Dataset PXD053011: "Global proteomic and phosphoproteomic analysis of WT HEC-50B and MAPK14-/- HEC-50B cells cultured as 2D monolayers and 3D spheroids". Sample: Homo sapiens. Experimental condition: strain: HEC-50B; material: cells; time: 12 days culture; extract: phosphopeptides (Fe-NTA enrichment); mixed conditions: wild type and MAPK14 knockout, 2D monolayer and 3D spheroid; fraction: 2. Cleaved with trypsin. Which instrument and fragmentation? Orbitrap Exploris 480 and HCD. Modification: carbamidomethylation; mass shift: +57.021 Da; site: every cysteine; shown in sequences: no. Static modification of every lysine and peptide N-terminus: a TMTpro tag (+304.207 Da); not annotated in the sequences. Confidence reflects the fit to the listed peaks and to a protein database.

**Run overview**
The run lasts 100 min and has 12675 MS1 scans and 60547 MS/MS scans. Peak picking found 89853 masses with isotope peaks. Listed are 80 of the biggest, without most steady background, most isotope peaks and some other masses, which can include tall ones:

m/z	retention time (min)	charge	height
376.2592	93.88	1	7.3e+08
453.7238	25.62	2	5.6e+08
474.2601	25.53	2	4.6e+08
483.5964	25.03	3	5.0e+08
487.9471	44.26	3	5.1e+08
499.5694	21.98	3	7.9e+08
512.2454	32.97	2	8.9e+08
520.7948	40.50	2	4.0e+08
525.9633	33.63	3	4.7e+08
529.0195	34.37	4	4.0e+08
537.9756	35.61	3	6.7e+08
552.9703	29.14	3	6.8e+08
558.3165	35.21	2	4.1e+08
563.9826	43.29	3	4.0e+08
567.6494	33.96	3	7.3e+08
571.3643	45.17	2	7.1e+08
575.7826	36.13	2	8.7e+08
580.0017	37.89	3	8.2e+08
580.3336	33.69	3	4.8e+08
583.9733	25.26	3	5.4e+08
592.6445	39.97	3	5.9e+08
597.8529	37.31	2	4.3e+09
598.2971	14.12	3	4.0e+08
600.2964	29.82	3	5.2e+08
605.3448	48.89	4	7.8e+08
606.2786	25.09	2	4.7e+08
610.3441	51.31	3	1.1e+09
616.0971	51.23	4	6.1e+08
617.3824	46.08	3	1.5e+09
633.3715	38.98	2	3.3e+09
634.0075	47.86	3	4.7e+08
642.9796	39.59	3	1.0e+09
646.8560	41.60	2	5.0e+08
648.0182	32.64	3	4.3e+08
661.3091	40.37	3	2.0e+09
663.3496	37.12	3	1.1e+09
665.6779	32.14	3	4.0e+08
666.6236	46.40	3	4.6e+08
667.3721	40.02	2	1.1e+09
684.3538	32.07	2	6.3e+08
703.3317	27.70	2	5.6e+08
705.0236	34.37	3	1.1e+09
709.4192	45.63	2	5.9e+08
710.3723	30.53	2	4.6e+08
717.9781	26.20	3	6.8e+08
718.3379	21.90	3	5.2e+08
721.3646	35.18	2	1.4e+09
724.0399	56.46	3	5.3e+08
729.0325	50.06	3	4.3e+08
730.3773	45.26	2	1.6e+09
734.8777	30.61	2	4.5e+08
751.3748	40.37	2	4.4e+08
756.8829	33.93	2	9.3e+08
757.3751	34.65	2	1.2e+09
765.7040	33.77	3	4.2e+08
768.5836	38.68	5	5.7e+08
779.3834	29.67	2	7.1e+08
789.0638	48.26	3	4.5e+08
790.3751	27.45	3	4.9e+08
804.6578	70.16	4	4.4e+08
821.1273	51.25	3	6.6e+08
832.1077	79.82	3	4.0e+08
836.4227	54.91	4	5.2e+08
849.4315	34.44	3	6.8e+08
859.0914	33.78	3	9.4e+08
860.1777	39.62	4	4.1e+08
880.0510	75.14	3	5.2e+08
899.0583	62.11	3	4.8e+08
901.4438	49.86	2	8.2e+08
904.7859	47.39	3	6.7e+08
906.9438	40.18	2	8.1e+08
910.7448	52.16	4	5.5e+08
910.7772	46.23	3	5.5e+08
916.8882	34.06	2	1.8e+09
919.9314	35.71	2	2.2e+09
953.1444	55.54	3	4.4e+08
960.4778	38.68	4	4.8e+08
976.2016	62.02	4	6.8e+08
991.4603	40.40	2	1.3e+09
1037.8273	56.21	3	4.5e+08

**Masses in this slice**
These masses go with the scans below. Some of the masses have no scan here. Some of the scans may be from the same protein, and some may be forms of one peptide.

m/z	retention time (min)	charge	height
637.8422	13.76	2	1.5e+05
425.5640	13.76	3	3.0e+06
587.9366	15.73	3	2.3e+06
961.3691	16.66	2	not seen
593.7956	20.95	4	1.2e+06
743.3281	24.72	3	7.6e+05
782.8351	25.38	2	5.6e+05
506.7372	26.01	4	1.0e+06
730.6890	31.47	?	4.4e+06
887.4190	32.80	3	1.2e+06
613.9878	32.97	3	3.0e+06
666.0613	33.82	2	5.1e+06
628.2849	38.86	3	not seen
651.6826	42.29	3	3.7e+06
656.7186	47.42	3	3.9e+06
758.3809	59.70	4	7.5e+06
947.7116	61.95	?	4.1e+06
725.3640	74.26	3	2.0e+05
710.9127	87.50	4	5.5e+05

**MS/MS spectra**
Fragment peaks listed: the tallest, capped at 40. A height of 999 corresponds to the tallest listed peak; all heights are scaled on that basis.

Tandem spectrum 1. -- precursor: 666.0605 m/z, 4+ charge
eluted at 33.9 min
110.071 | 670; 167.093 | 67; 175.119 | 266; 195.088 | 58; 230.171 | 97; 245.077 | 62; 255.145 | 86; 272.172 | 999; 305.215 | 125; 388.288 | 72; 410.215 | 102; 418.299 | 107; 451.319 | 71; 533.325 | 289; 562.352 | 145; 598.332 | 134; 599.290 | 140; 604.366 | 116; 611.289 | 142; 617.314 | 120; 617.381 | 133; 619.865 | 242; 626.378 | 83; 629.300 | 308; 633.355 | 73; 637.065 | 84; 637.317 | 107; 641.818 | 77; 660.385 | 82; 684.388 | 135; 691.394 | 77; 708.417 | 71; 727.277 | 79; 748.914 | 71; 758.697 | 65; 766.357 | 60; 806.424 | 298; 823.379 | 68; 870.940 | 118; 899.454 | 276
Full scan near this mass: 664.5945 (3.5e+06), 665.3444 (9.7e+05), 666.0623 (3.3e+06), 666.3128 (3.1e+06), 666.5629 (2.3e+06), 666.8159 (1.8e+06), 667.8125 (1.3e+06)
Peak labels: no assignments
Proposed peptides: unidentified

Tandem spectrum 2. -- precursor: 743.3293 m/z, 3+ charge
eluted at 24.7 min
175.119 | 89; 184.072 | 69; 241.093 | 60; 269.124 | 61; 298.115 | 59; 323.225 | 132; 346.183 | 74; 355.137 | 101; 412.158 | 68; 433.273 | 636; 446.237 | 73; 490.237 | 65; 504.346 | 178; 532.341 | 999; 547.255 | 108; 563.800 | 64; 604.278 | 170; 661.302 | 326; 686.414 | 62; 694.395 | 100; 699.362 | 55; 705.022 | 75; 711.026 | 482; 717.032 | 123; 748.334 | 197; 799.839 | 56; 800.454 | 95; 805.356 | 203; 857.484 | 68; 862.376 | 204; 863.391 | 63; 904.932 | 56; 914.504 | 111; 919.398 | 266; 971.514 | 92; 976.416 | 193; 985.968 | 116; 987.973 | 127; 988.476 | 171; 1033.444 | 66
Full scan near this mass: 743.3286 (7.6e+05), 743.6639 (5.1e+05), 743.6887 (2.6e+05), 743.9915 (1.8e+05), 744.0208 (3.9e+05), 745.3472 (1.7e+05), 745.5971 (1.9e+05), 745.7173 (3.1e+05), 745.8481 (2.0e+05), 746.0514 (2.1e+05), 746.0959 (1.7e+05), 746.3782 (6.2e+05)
Peak labels: y1 175.119, internal PGGG 269.124, y4 346.183, b1 433.273, y6 490.237, a2 504.346, b2 532.341, y7 547.255, y8 604.278, y9 661.302, b4 686.414, y10 748.334, y24-98^2 799.839, b6 800.454, y11 805.356, b7 857.484, y12 862.376, b8 914.504, y13 919.398, b9 971.514, y14 976.416, y15 1033.444
Proposed peptides:
1. QVPGGGGGGGS[Phospho]GGGGGSGGGGSGGGR	0.99
Source protein: Signal recognition particle subunit SRP68 (SRP68, Q9UHB9)

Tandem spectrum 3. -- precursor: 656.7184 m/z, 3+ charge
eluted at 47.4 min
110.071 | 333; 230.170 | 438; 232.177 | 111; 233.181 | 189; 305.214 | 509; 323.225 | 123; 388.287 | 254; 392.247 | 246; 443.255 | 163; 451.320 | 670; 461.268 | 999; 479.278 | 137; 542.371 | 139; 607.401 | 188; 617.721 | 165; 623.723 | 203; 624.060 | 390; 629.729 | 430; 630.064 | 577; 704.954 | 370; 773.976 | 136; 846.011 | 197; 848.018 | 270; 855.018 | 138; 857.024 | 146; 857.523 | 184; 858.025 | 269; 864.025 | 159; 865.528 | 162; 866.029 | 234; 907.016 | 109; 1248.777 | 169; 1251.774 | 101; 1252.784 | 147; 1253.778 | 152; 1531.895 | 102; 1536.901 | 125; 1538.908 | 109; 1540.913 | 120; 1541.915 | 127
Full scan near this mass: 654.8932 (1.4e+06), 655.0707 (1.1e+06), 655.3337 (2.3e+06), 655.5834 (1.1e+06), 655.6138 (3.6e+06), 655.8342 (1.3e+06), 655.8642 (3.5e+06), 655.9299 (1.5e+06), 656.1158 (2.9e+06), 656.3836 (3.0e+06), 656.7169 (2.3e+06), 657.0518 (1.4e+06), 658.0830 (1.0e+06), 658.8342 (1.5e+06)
Peak labels: no assignments
Proposed peptides: none found

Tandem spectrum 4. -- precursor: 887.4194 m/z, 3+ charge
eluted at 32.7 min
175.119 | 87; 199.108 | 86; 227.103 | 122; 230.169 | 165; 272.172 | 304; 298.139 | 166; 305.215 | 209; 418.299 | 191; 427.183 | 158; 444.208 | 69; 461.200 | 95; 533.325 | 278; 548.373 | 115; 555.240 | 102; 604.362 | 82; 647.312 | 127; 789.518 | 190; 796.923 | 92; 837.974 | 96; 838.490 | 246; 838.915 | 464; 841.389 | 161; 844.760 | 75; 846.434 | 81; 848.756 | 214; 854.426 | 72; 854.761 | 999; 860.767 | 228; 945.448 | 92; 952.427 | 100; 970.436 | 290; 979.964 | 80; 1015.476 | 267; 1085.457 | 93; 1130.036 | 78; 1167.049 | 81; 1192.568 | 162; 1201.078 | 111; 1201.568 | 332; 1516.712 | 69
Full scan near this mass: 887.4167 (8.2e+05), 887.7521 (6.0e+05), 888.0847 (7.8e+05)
Peak labels: y1 175.119, y2 272.172, tag ion 305.215, b1 418.299, b2 533.325, b3 604.362, y6 647.312, b9-98^2 796.923, y8 841.389, prec-98^3 854.761, y14^2 945.448, y9-18 952.427, y9 970.436, y15-98^2 979.964, y16-98^2 1015.476, y10 1085.457
Proposed peptides:
1. IDAS[Phospho]KNEEDEGHSNSSPR	0.99
Source protein: Heterogeneous nuclear ribonucleoprotein D0 (HNRNPD, Q14103)

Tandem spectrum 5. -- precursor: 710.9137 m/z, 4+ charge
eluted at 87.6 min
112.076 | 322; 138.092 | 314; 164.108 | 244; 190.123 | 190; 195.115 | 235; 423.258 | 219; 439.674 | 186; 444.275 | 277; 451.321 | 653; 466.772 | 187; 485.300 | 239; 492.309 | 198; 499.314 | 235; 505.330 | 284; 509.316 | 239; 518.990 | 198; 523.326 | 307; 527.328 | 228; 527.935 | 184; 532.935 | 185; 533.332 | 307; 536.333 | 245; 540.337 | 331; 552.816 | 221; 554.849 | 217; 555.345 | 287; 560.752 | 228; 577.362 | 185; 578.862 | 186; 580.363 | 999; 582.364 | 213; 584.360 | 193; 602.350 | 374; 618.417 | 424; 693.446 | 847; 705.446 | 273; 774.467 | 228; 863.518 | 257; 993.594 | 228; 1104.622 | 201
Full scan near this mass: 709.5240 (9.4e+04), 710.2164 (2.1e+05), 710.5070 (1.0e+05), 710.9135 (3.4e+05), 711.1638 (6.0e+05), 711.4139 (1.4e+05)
Peak labels: y1 451.321, b2 505.330, y2 580.363, b3 618.417, y3 693.446, b4 705.446, b5-18 774.467, b6 863.518, y6 993.594, b9-18 1104.622
Proposed peptides:
1. SILSSASATVATVGQGISNVIEK	0.90
Source protein: Protein FAM114A2 (FAM114A2, Q9NRY5)

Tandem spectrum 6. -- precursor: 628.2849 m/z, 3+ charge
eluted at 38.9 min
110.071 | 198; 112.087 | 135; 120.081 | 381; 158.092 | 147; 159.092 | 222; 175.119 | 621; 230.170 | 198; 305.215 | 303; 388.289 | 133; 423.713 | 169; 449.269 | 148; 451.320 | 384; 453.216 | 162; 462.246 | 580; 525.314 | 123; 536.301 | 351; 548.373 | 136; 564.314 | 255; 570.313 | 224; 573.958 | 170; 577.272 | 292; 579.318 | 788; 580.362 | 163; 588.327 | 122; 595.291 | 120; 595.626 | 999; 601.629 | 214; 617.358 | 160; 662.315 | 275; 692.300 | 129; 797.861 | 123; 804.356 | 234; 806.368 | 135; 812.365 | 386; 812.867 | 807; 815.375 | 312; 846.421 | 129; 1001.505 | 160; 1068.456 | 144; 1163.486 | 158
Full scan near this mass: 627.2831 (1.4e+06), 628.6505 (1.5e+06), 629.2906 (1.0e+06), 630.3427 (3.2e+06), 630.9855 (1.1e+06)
Peak labels: immonium R-17 112.087, immonium F 120.081, y1-17 158.092, immonium W 159.092, y1 175.119, tag ion 305.215, b2 449.269, y7^2 453.216, y3 462.246, b3 536.301, y4 577.272, prec-98^3 595.626, b10-98^2 662.315, y5 692.300
Proposed peptides:
1. GSSFQS[Phospho]GRDDTWR	0.98
Source protein: Exocyst complex component 2 (EXOC2, Q96KP1)

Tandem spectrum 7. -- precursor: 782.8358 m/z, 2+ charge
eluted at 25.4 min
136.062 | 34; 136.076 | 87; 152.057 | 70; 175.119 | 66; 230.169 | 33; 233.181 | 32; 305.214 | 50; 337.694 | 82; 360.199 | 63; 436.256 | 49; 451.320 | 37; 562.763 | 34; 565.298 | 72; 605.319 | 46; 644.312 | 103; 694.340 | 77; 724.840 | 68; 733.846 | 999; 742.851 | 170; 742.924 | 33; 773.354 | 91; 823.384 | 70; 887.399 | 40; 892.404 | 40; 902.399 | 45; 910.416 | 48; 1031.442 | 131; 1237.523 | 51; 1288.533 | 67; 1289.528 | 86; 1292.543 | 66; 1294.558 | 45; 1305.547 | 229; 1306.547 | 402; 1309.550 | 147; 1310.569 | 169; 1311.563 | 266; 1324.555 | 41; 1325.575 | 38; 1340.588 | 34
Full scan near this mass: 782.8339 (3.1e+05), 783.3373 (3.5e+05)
Peak labels: y1 175.119, tag ion 305.214, y3 360.199, b1 436.256, b2 565.298, y6-98 644.312, b3 694.340, prec-98^2 733.846, y7-98 773.354, b4 823.384, b5-18 892.404, y8-98 902.399, b5 910.416, y9-98 1031.442
Proposed peptides:
1. MEEESQS[Phospho]QGR	0.95
Source protein: Structural maintenance of chromosomes protein 1A (SMC1A, Q14683)

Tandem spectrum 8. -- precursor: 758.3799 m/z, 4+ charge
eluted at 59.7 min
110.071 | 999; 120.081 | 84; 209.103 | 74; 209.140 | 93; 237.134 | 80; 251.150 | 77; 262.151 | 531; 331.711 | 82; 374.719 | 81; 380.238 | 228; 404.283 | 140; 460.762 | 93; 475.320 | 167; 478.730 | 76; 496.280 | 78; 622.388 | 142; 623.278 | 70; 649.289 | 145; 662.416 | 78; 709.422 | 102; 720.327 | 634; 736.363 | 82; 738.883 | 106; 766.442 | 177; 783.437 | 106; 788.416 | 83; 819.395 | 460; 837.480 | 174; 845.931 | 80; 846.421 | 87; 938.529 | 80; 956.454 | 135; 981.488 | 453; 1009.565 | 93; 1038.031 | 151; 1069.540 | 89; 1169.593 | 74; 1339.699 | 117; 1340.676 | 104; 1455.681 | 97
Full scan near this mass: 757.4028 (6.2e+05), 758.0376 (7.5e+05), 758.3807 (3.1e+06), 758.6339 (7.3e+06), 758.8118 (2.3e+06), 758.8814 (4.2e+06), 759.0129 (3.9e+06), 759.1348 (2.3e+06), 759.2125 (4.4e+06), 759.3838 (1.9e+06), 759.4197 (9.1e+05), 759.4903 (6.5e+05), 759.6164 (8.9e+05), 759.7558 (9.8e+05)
Peak labels: immonium H 110.071, immonium F 120.081, internal AH 209.103, internal HV-28 209.140, internal HV 237.134, internal LH 251.150, y2 262.151, b1 404.283, b2 475.320, y9^2 478.730, b3 622.388, y6 649.289, b4 709.422, y7 720.327, b12^2 738.883, b5 766.442, b13^2 788.416, y8 819.395, b6 837.480, b14^2 845.931, b7 938.529, y9 956.454, b17^2 981.488, b8 1009.565, b18^2 1038.031, y10 1069.540, b9 1169.593, b11 1339.699, y14 1455.681
Proposed peptides:
1. VAFSGATACVAHVDGVDLHVANTGDSR	0.99
Source protein: [Pyruvate dehydrogenase [acetyl-transferring]]-phosphatase 1, mitochondrial (PDP1, Q9P0J1)

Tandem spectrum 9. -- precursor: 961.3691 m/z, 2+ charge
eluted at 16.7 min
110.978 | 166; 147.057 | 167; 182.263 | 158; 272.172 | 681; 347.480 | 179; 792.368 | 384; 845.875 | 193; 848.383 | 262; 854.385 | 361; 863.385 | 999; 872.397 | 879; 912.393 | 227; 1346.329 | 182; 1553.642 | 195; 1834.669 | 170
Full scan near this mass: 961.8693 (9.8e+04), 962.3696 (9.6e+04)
Peak labels: y2 272.172, b4 792.368, prec-98^2 912.393
Proposed peptides:
1. NEEDEGHSNS[Phospho]S[Phospho]PR	0.30
2. NEEDEGHS[Phospho]NSS[Phospho]PR	0.25
The fragments leave the site open.
Source protein: Heterogeneous nuclear ribonucleoprotein D0 (HNRNPD, Q14103), if the peptide is right

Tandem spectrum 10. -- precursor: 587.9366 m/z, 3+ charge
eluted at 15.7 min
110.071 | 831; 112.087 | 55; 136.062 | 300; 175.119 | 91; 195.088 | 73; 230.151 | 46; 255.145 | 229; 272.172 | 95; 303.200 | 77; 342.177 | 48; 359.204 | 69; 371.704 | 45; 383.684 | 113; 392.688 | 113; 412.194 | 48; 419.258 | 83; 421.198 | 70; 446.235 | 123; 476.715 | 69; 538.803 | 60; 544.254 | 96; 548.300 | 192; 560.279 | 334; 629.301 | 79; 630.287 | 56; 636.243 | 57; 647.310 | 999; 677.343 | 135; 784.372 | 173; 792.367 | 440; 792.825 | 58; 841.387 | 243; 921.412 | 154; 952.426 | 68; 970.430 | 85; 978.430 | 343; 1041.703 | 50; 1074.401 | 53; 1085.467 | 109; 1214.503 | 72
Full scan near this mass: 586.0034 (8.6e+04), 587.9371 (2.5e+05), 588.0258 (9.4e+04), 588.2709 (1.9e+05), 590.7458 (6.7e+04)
Relative to scan 4, this peptide measures about 898.45 Da lighter. Shared peaks include that scan's y1, y2, y6, y8, y9 and y10.
Peak labels: immonium H 110.071, immonium R-17 112.087, y1 175.119, internal GH 195.088, y2-17 255.145, y2 272.172, y3-17 342.177, y3 359.204, y7-18^2 383.684, y7^2 392.688, y8-18^2 412.194, b1 419.258, y8^2 421.198, y4 446.235, y9-18^2 476.715, b2 548.300, y5 560.279, y6-18 629.301, y6-17 630.287, y6 647.310, b3 677.343, y7 784.372, b4 792.367, y8 841.387, b5 921.412, y9-18 952.426, y9 970.430, b6 978.430, y10 1085.467, y11 1214.503
Proposed peptides:
1. NEEDEGHSNSSPR	0.99
Source protein: Heterogeneous nuclear ribonucleoprotein D0 (HNRNPD, Q14103)

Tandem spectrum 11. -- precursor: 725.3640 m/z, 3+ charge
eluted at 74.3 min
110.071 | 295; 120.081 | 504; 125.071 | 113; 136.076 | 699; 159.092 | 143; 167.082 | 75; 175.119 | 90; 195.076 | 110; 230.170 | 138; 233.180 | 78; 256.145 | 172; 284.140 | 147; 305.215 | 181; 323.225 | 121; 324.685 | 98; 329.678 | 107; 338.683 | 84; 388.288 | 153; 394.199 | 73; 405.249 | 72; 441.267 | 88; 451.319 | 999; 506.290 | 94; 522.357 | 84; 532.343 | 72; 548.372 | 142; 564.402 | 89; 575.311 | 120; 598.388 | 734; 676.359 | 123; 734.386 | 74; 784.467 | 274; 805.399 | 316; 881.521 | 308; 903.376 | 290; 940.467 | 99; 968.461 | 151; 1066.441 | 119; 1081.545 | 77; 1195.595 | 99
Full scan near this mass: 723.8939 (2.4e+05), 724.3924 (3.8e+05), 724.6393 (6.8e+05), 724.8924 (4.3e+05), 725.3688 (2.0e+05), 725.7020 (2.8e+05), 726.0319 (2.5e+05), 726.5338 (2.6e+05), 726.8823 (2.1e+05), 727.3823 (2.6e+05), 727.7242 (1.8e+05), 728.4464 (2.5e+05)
Peak labels: immonium F 120.081, immonium Y 136.076, immonium W 159.092, internal PW-28 256.145, internal PW 284.140, tag ion 305.215, y4^2 441.267, y1 451.319, b2 506.290, b3-98 575.311, y2 598.388, b4-98 676.359, y3 784.467, b5-98 805.399, y4 881.521, b5 903.376, b6-98 968.461, b6 1066.441, b7-98 1081.545, b8-98 1195.595
Proposed peptides:
1. SNS[Phospho]TEYLNPWFK	0.85
2. SNST[Phospho]EYLNPWFK	0.10
The fragments leave the site open.
Source protein: Isoform 2 of Disintegrin and metalloproteinase domain-containing protein 22 (ADAM22, Q9P0K1-2)

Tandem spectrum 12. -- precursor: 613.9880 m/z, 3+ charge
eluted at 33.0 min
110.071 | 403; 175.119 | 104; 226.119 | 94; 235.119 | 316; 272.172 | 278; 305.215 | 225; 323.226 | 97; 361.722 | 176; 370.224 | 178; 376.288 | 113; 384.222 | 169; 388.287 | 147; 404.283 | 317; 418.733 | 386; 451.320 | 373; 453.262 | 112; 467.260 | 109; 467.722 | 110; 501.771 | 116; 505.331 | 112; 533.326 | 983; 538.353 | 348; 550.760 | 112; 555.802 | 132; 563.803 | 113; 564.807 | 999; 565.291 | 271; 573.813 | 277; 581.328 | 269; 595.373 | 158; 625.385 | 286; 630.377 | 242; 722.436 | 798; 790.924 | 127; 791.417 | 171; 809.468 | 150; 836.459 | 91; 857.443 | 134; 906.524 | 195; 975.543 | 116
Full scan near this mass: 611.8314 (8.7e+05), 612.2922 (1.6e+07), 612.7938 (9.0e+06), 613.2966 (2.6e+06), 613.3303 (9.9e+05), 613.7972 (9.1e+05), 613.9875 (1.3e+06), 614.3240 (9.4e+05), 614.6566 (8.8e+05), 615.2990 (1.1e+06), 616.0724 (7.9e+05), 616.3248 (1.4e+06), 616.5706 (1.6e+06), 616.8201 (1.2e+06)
Peak labels: immonium H 110.071, internal PH 235.119, tag ion 305.215, y4^2 361.722, a1 376.288, b4^2 384.222, b1 404.283, b5-98^2 418.733, y1 451.320, b6-98^2 467.260, b5^2 467.722, a2 505.331, b2 533.326, y2 538.353, b7-18^2 550.760, prec-98^3 581.328, y3 625.385, b3 630.377, y4 722.436, y5 809.468, b5-98 836.459, y6 906.524, y7-98 975.543
Proposed peptides:
1. VEPHS[Phospho]PSPSSK	0.99
Source protein: Zinc finger protein 609 (ZNF609, O15014)

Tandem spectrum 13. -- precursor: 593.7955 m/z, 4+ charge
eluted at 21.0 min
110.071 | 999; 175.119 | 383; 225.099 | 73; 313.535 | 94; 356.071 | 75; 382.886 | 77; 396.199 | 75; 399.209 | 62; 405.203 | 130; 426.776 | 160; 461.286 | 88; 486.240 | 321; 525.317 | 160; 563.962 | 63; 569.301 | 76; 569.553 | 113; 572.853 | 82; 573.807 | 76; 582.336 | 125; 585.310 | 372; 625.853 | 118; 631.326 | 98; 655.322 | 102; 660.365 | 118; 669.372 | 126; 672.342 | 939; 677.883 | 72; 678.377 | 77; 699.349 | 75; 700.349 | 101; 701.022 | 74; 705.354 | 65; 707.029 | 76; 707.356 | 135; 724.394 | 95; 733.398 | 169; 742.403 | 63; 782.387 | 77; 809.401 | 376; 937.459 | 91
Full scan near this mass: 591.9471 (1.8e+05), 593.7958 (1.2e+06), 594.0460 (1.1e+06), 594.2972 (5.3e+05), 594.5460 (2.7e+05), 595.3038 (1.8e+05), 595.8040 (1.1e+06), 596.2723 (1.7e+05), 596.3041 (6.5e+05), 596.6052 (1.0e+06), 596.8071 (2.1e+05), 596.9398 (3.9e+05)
Peak labels: immonium H 110.071, y1 175.119, internal HS 225.099, y7-18^2 396.199, y3 399.209, y7^2 405.203, b2^2 426.776, b3-98^2 461.286, y4 486.240, b4-98^2 525.317, prec-98^4 569.301, prec-98^4 isotope 569.553, b5-98^2 582.336, y5 585.310, b6-98^2 625.853, b5^2 631.326, y6-17 655.322, b7-98^2 669.372, y6 672.342, b8-98^2 733.398, b8^2 782.387, y7 809.401, y8 937.459
Proposed peptides:
1. KDS[Phospho]QNSSQHSVSSHR	0.99
Source protein: Membrane-associated guanylate kinase, WW and PDZ domain-containing protein 1 (MAGI1, Q96QZ7)

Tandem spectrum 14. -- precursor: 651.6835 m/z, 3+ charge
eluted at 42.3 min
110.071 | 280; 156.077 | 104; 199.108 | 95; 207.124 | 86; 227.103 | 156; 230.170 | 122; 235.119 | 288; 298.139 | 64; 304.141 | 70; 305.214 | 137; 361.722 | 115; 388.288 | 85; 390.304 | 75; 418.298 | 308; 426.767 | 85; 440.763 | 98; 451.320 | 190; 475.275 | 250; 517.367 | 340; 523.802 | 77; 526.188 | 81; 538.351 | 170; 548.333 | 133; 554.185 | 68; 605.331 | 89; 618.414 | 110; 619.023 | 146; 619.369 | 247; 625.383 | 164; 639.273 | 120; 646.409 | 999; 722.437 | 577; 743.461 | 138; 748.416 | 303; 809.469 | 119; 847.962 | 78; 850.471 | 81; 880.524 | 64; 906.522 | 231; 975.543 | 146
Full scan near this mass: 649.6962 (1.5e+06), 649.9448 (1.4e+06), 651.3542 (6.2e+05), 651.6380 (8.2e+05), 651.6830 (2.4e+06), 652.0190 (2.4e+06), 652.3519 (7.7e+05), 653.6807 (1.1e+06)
Compared with scan 12, the neutral mass is about 113.09 Da heavier. The peaks in common include scan 12's y1, y2, y3, y4, y4^2, y5 and y6. Moved by the same mass, divided by the ion's charge: that scan's b1 to 517.367 (b2 here), b2 to 646.409 (b3 here), b3 to 743.461 (b4 here), b4^2 to 440.763 (b5^2 here).
Peak labels: immonium H 110.071, internal EP-28 199.108, internal PH-28 207.124, internal EP 227.103, internal PH 235.119, tag ion 305.214, y4^2 361.722, a1 390.304, b1 418.298, b5^2 440.763, y1 451.320, b6-98^2 475.275, b2 517.367, b7-98^2 523.802, y2 538.351, y9-98^2 605.331, a3 618.414, prec-98^3 619.023, y3 625.383, b3 646.409, y4 722.437, b4 743.461, y5 809.469, b5 880.524, y6 906.522, y7-98 975.543
Proposed peptides:
1. LVEPHS[Phospho]PSPSSK	0.99
Source protein: Zinc finger protein 609 (ZNF609, O15014)

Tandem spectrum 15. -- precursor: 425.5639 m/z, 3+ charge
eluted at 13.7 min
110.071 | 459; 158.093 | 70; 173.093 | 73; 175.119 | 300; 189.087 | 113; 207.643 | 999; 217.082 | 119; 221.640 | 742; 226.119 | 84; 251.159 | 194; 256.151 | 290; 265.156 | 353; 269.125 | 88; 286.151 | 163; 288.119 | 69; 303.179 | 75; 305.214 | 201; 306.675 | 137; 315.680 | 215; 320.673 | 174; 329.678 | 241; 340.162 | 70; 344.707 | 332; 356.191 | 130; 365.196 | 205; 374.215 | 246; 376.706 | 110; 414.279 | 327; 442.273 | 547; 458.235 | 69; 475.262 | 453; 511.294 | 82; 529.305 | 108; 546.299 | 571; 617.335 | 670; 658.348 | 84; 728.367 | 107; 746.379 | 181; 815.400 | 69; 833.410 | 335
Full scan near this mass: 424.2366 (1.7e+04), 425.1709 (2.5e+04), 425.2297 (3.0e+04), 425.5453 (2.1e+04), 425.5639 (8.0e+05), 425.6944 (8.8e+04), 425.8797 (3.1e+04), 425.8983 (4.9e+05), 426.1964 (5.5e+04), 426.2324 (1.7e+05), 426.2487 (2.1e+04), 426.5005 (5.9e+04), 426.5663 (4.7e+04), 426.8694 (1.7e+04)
Peak labels: immonium H 110.071, y1-17 158.093, internal AT 173.093, y1 175.119, internal SE-28 189.087, internal SE 217.082, b1^2 221.640, b2-18^2 256.151, b2^2 265.156, y2-17 286.151, internal SEA 288.119, y2 303.179, tag ion 305.214, b3-18^2 320.673, b3^2 329.678, b4-18^2 356.191, b4^2 365.196, y3 374.215, a1 414.279, b1 442.273, y4-17 458.235, y4 475.262, b2-18 511.294, b2 529.305, y5 546.299, y6 617.335, b3 658.348, y7-18 728.367, y7 746.379, y8-18 815.400, y8 833.410
Proposed peptides:
1. HSEAATAQR	0.99
Source protein: Heterogeneous nuclear ribonucleoprotein D0 (HNRNPD, Q14103)

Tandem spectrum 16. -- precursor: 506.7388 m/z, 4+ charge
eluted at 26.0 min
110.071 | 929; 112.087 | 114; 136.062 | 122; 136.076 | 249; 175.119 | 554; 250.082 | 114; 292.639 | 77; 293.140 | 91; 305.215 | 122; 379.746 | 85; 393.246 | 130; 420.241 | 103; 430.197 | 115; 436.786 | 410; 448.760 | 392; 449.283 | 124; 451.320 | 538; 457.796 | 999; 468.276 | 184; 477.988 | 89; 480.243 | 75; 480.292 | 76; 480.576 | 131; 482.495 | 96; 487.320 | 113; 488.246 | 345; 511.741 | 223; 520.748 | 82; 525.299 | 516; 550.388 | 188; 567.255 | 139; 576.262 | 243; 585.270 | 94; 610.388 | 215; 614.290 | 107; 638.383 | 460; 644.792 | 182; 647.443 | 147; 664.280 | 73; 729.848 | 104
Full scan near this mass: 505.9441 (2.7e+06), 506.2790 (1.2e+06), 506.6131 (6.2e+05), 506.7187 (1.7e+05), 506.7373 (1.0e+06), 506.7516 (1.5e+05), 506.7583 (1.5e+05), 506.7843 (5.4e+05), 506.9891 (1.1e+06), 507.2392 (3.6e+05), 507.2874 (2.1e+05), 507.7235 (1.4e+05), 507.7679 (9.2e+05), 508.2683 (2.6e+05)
Peak labels: immonium H 110.071, immonium R-17 112.087, immonium Y 136.076, y1 175.119, tag ion 305.215, b1 468.276, y4 488.246, y9-98^2 511.741, b2 525.299, y10-98^2 576.262, a3 610.388, y6-98 614.290, b3 638.383, y11-98^2 644.792, y13-98^2 729.848
Proposed peptides:
1. YGLHEHRDGS[Phospho]PTDR	0.99
Source protein: RELT-like protein 2 (RELL2, Q8NC24)

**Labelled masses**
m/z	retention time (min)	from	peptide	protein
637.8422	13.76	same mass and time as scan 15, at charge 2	HSEAATAQR	HNRNPD
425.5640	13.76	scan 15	HSEAATAQR	HNRNPD
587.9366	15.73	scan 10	NEEDEGHSNSSPR	HNRNPD
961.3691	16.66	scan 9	NEEDEGHSNS[Phospho]S[Phospho]PR (only a guess)	HNRNPD, if the peptide is right
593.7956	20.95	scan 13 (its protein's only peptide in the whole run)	KDS[Phospho]QNSSQHSVSSHR	MAGI1 (rests on one peptide)
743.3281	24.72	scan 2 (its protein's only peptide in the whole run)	QVPGGGGGGGS[Phospho]GGGGGSGGGGSGGGR	SRP68 (rests on one peptide)
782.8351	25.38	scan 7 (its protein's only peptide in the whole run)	MEEESQS[Phospho]QGR	SMC1A (rests on one peptide)
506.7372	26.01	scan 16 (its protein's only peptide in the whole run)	YGLHEHRDGS[Phospho]PTDR	RELL2 (rests on one peptide)
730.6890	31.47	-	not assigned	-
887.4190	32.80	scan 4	IDAS[Phospho]KNEEDEGHSNSSPR	HNRNPD
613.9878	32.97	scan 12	VEPHS[Phospho]PSPSSK	ZNF609
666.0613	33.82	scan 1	not assigned	-
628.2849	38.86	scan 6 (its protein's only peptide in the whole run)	GSSFQS[Phospho]GRDDTWR	EXOC2 (rests on one peptide)
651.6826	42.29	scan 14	LVEPHS[Phospho]PSPSSK	ZNF609
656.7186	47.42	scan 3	not assigned	-
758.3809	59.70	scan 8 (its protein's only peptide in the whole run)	VAFSGATACVAHVDGVDLHVANTGDSR	PDP1 (rests on one peptide)
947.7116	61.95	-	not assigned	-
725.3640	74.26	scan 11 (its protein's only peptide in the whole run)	SNS[Phospho]TEYLNPWFK (site uncertain)	ADAM22 (rests on one peptide)
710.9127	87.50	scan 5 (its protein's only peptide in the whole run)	SILSSASATVATVGQGISNVIEK	FAM114A2 (rests on one peptide)

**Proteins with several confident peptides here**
- Scans 4, 10 and 15: 3 peptides of Heterogeneous nuclear ribonucleoprotein D0 (HNRNPD, Q14103). These scans cover residues 68-94 of its 355 residues. Scan 9 may belong here too.
- Scans 12 and 14: 2 peptides of Zinc finger protein 609 (ZNF609, O15014). These scans cover residues 571-582 of its 1411 residues.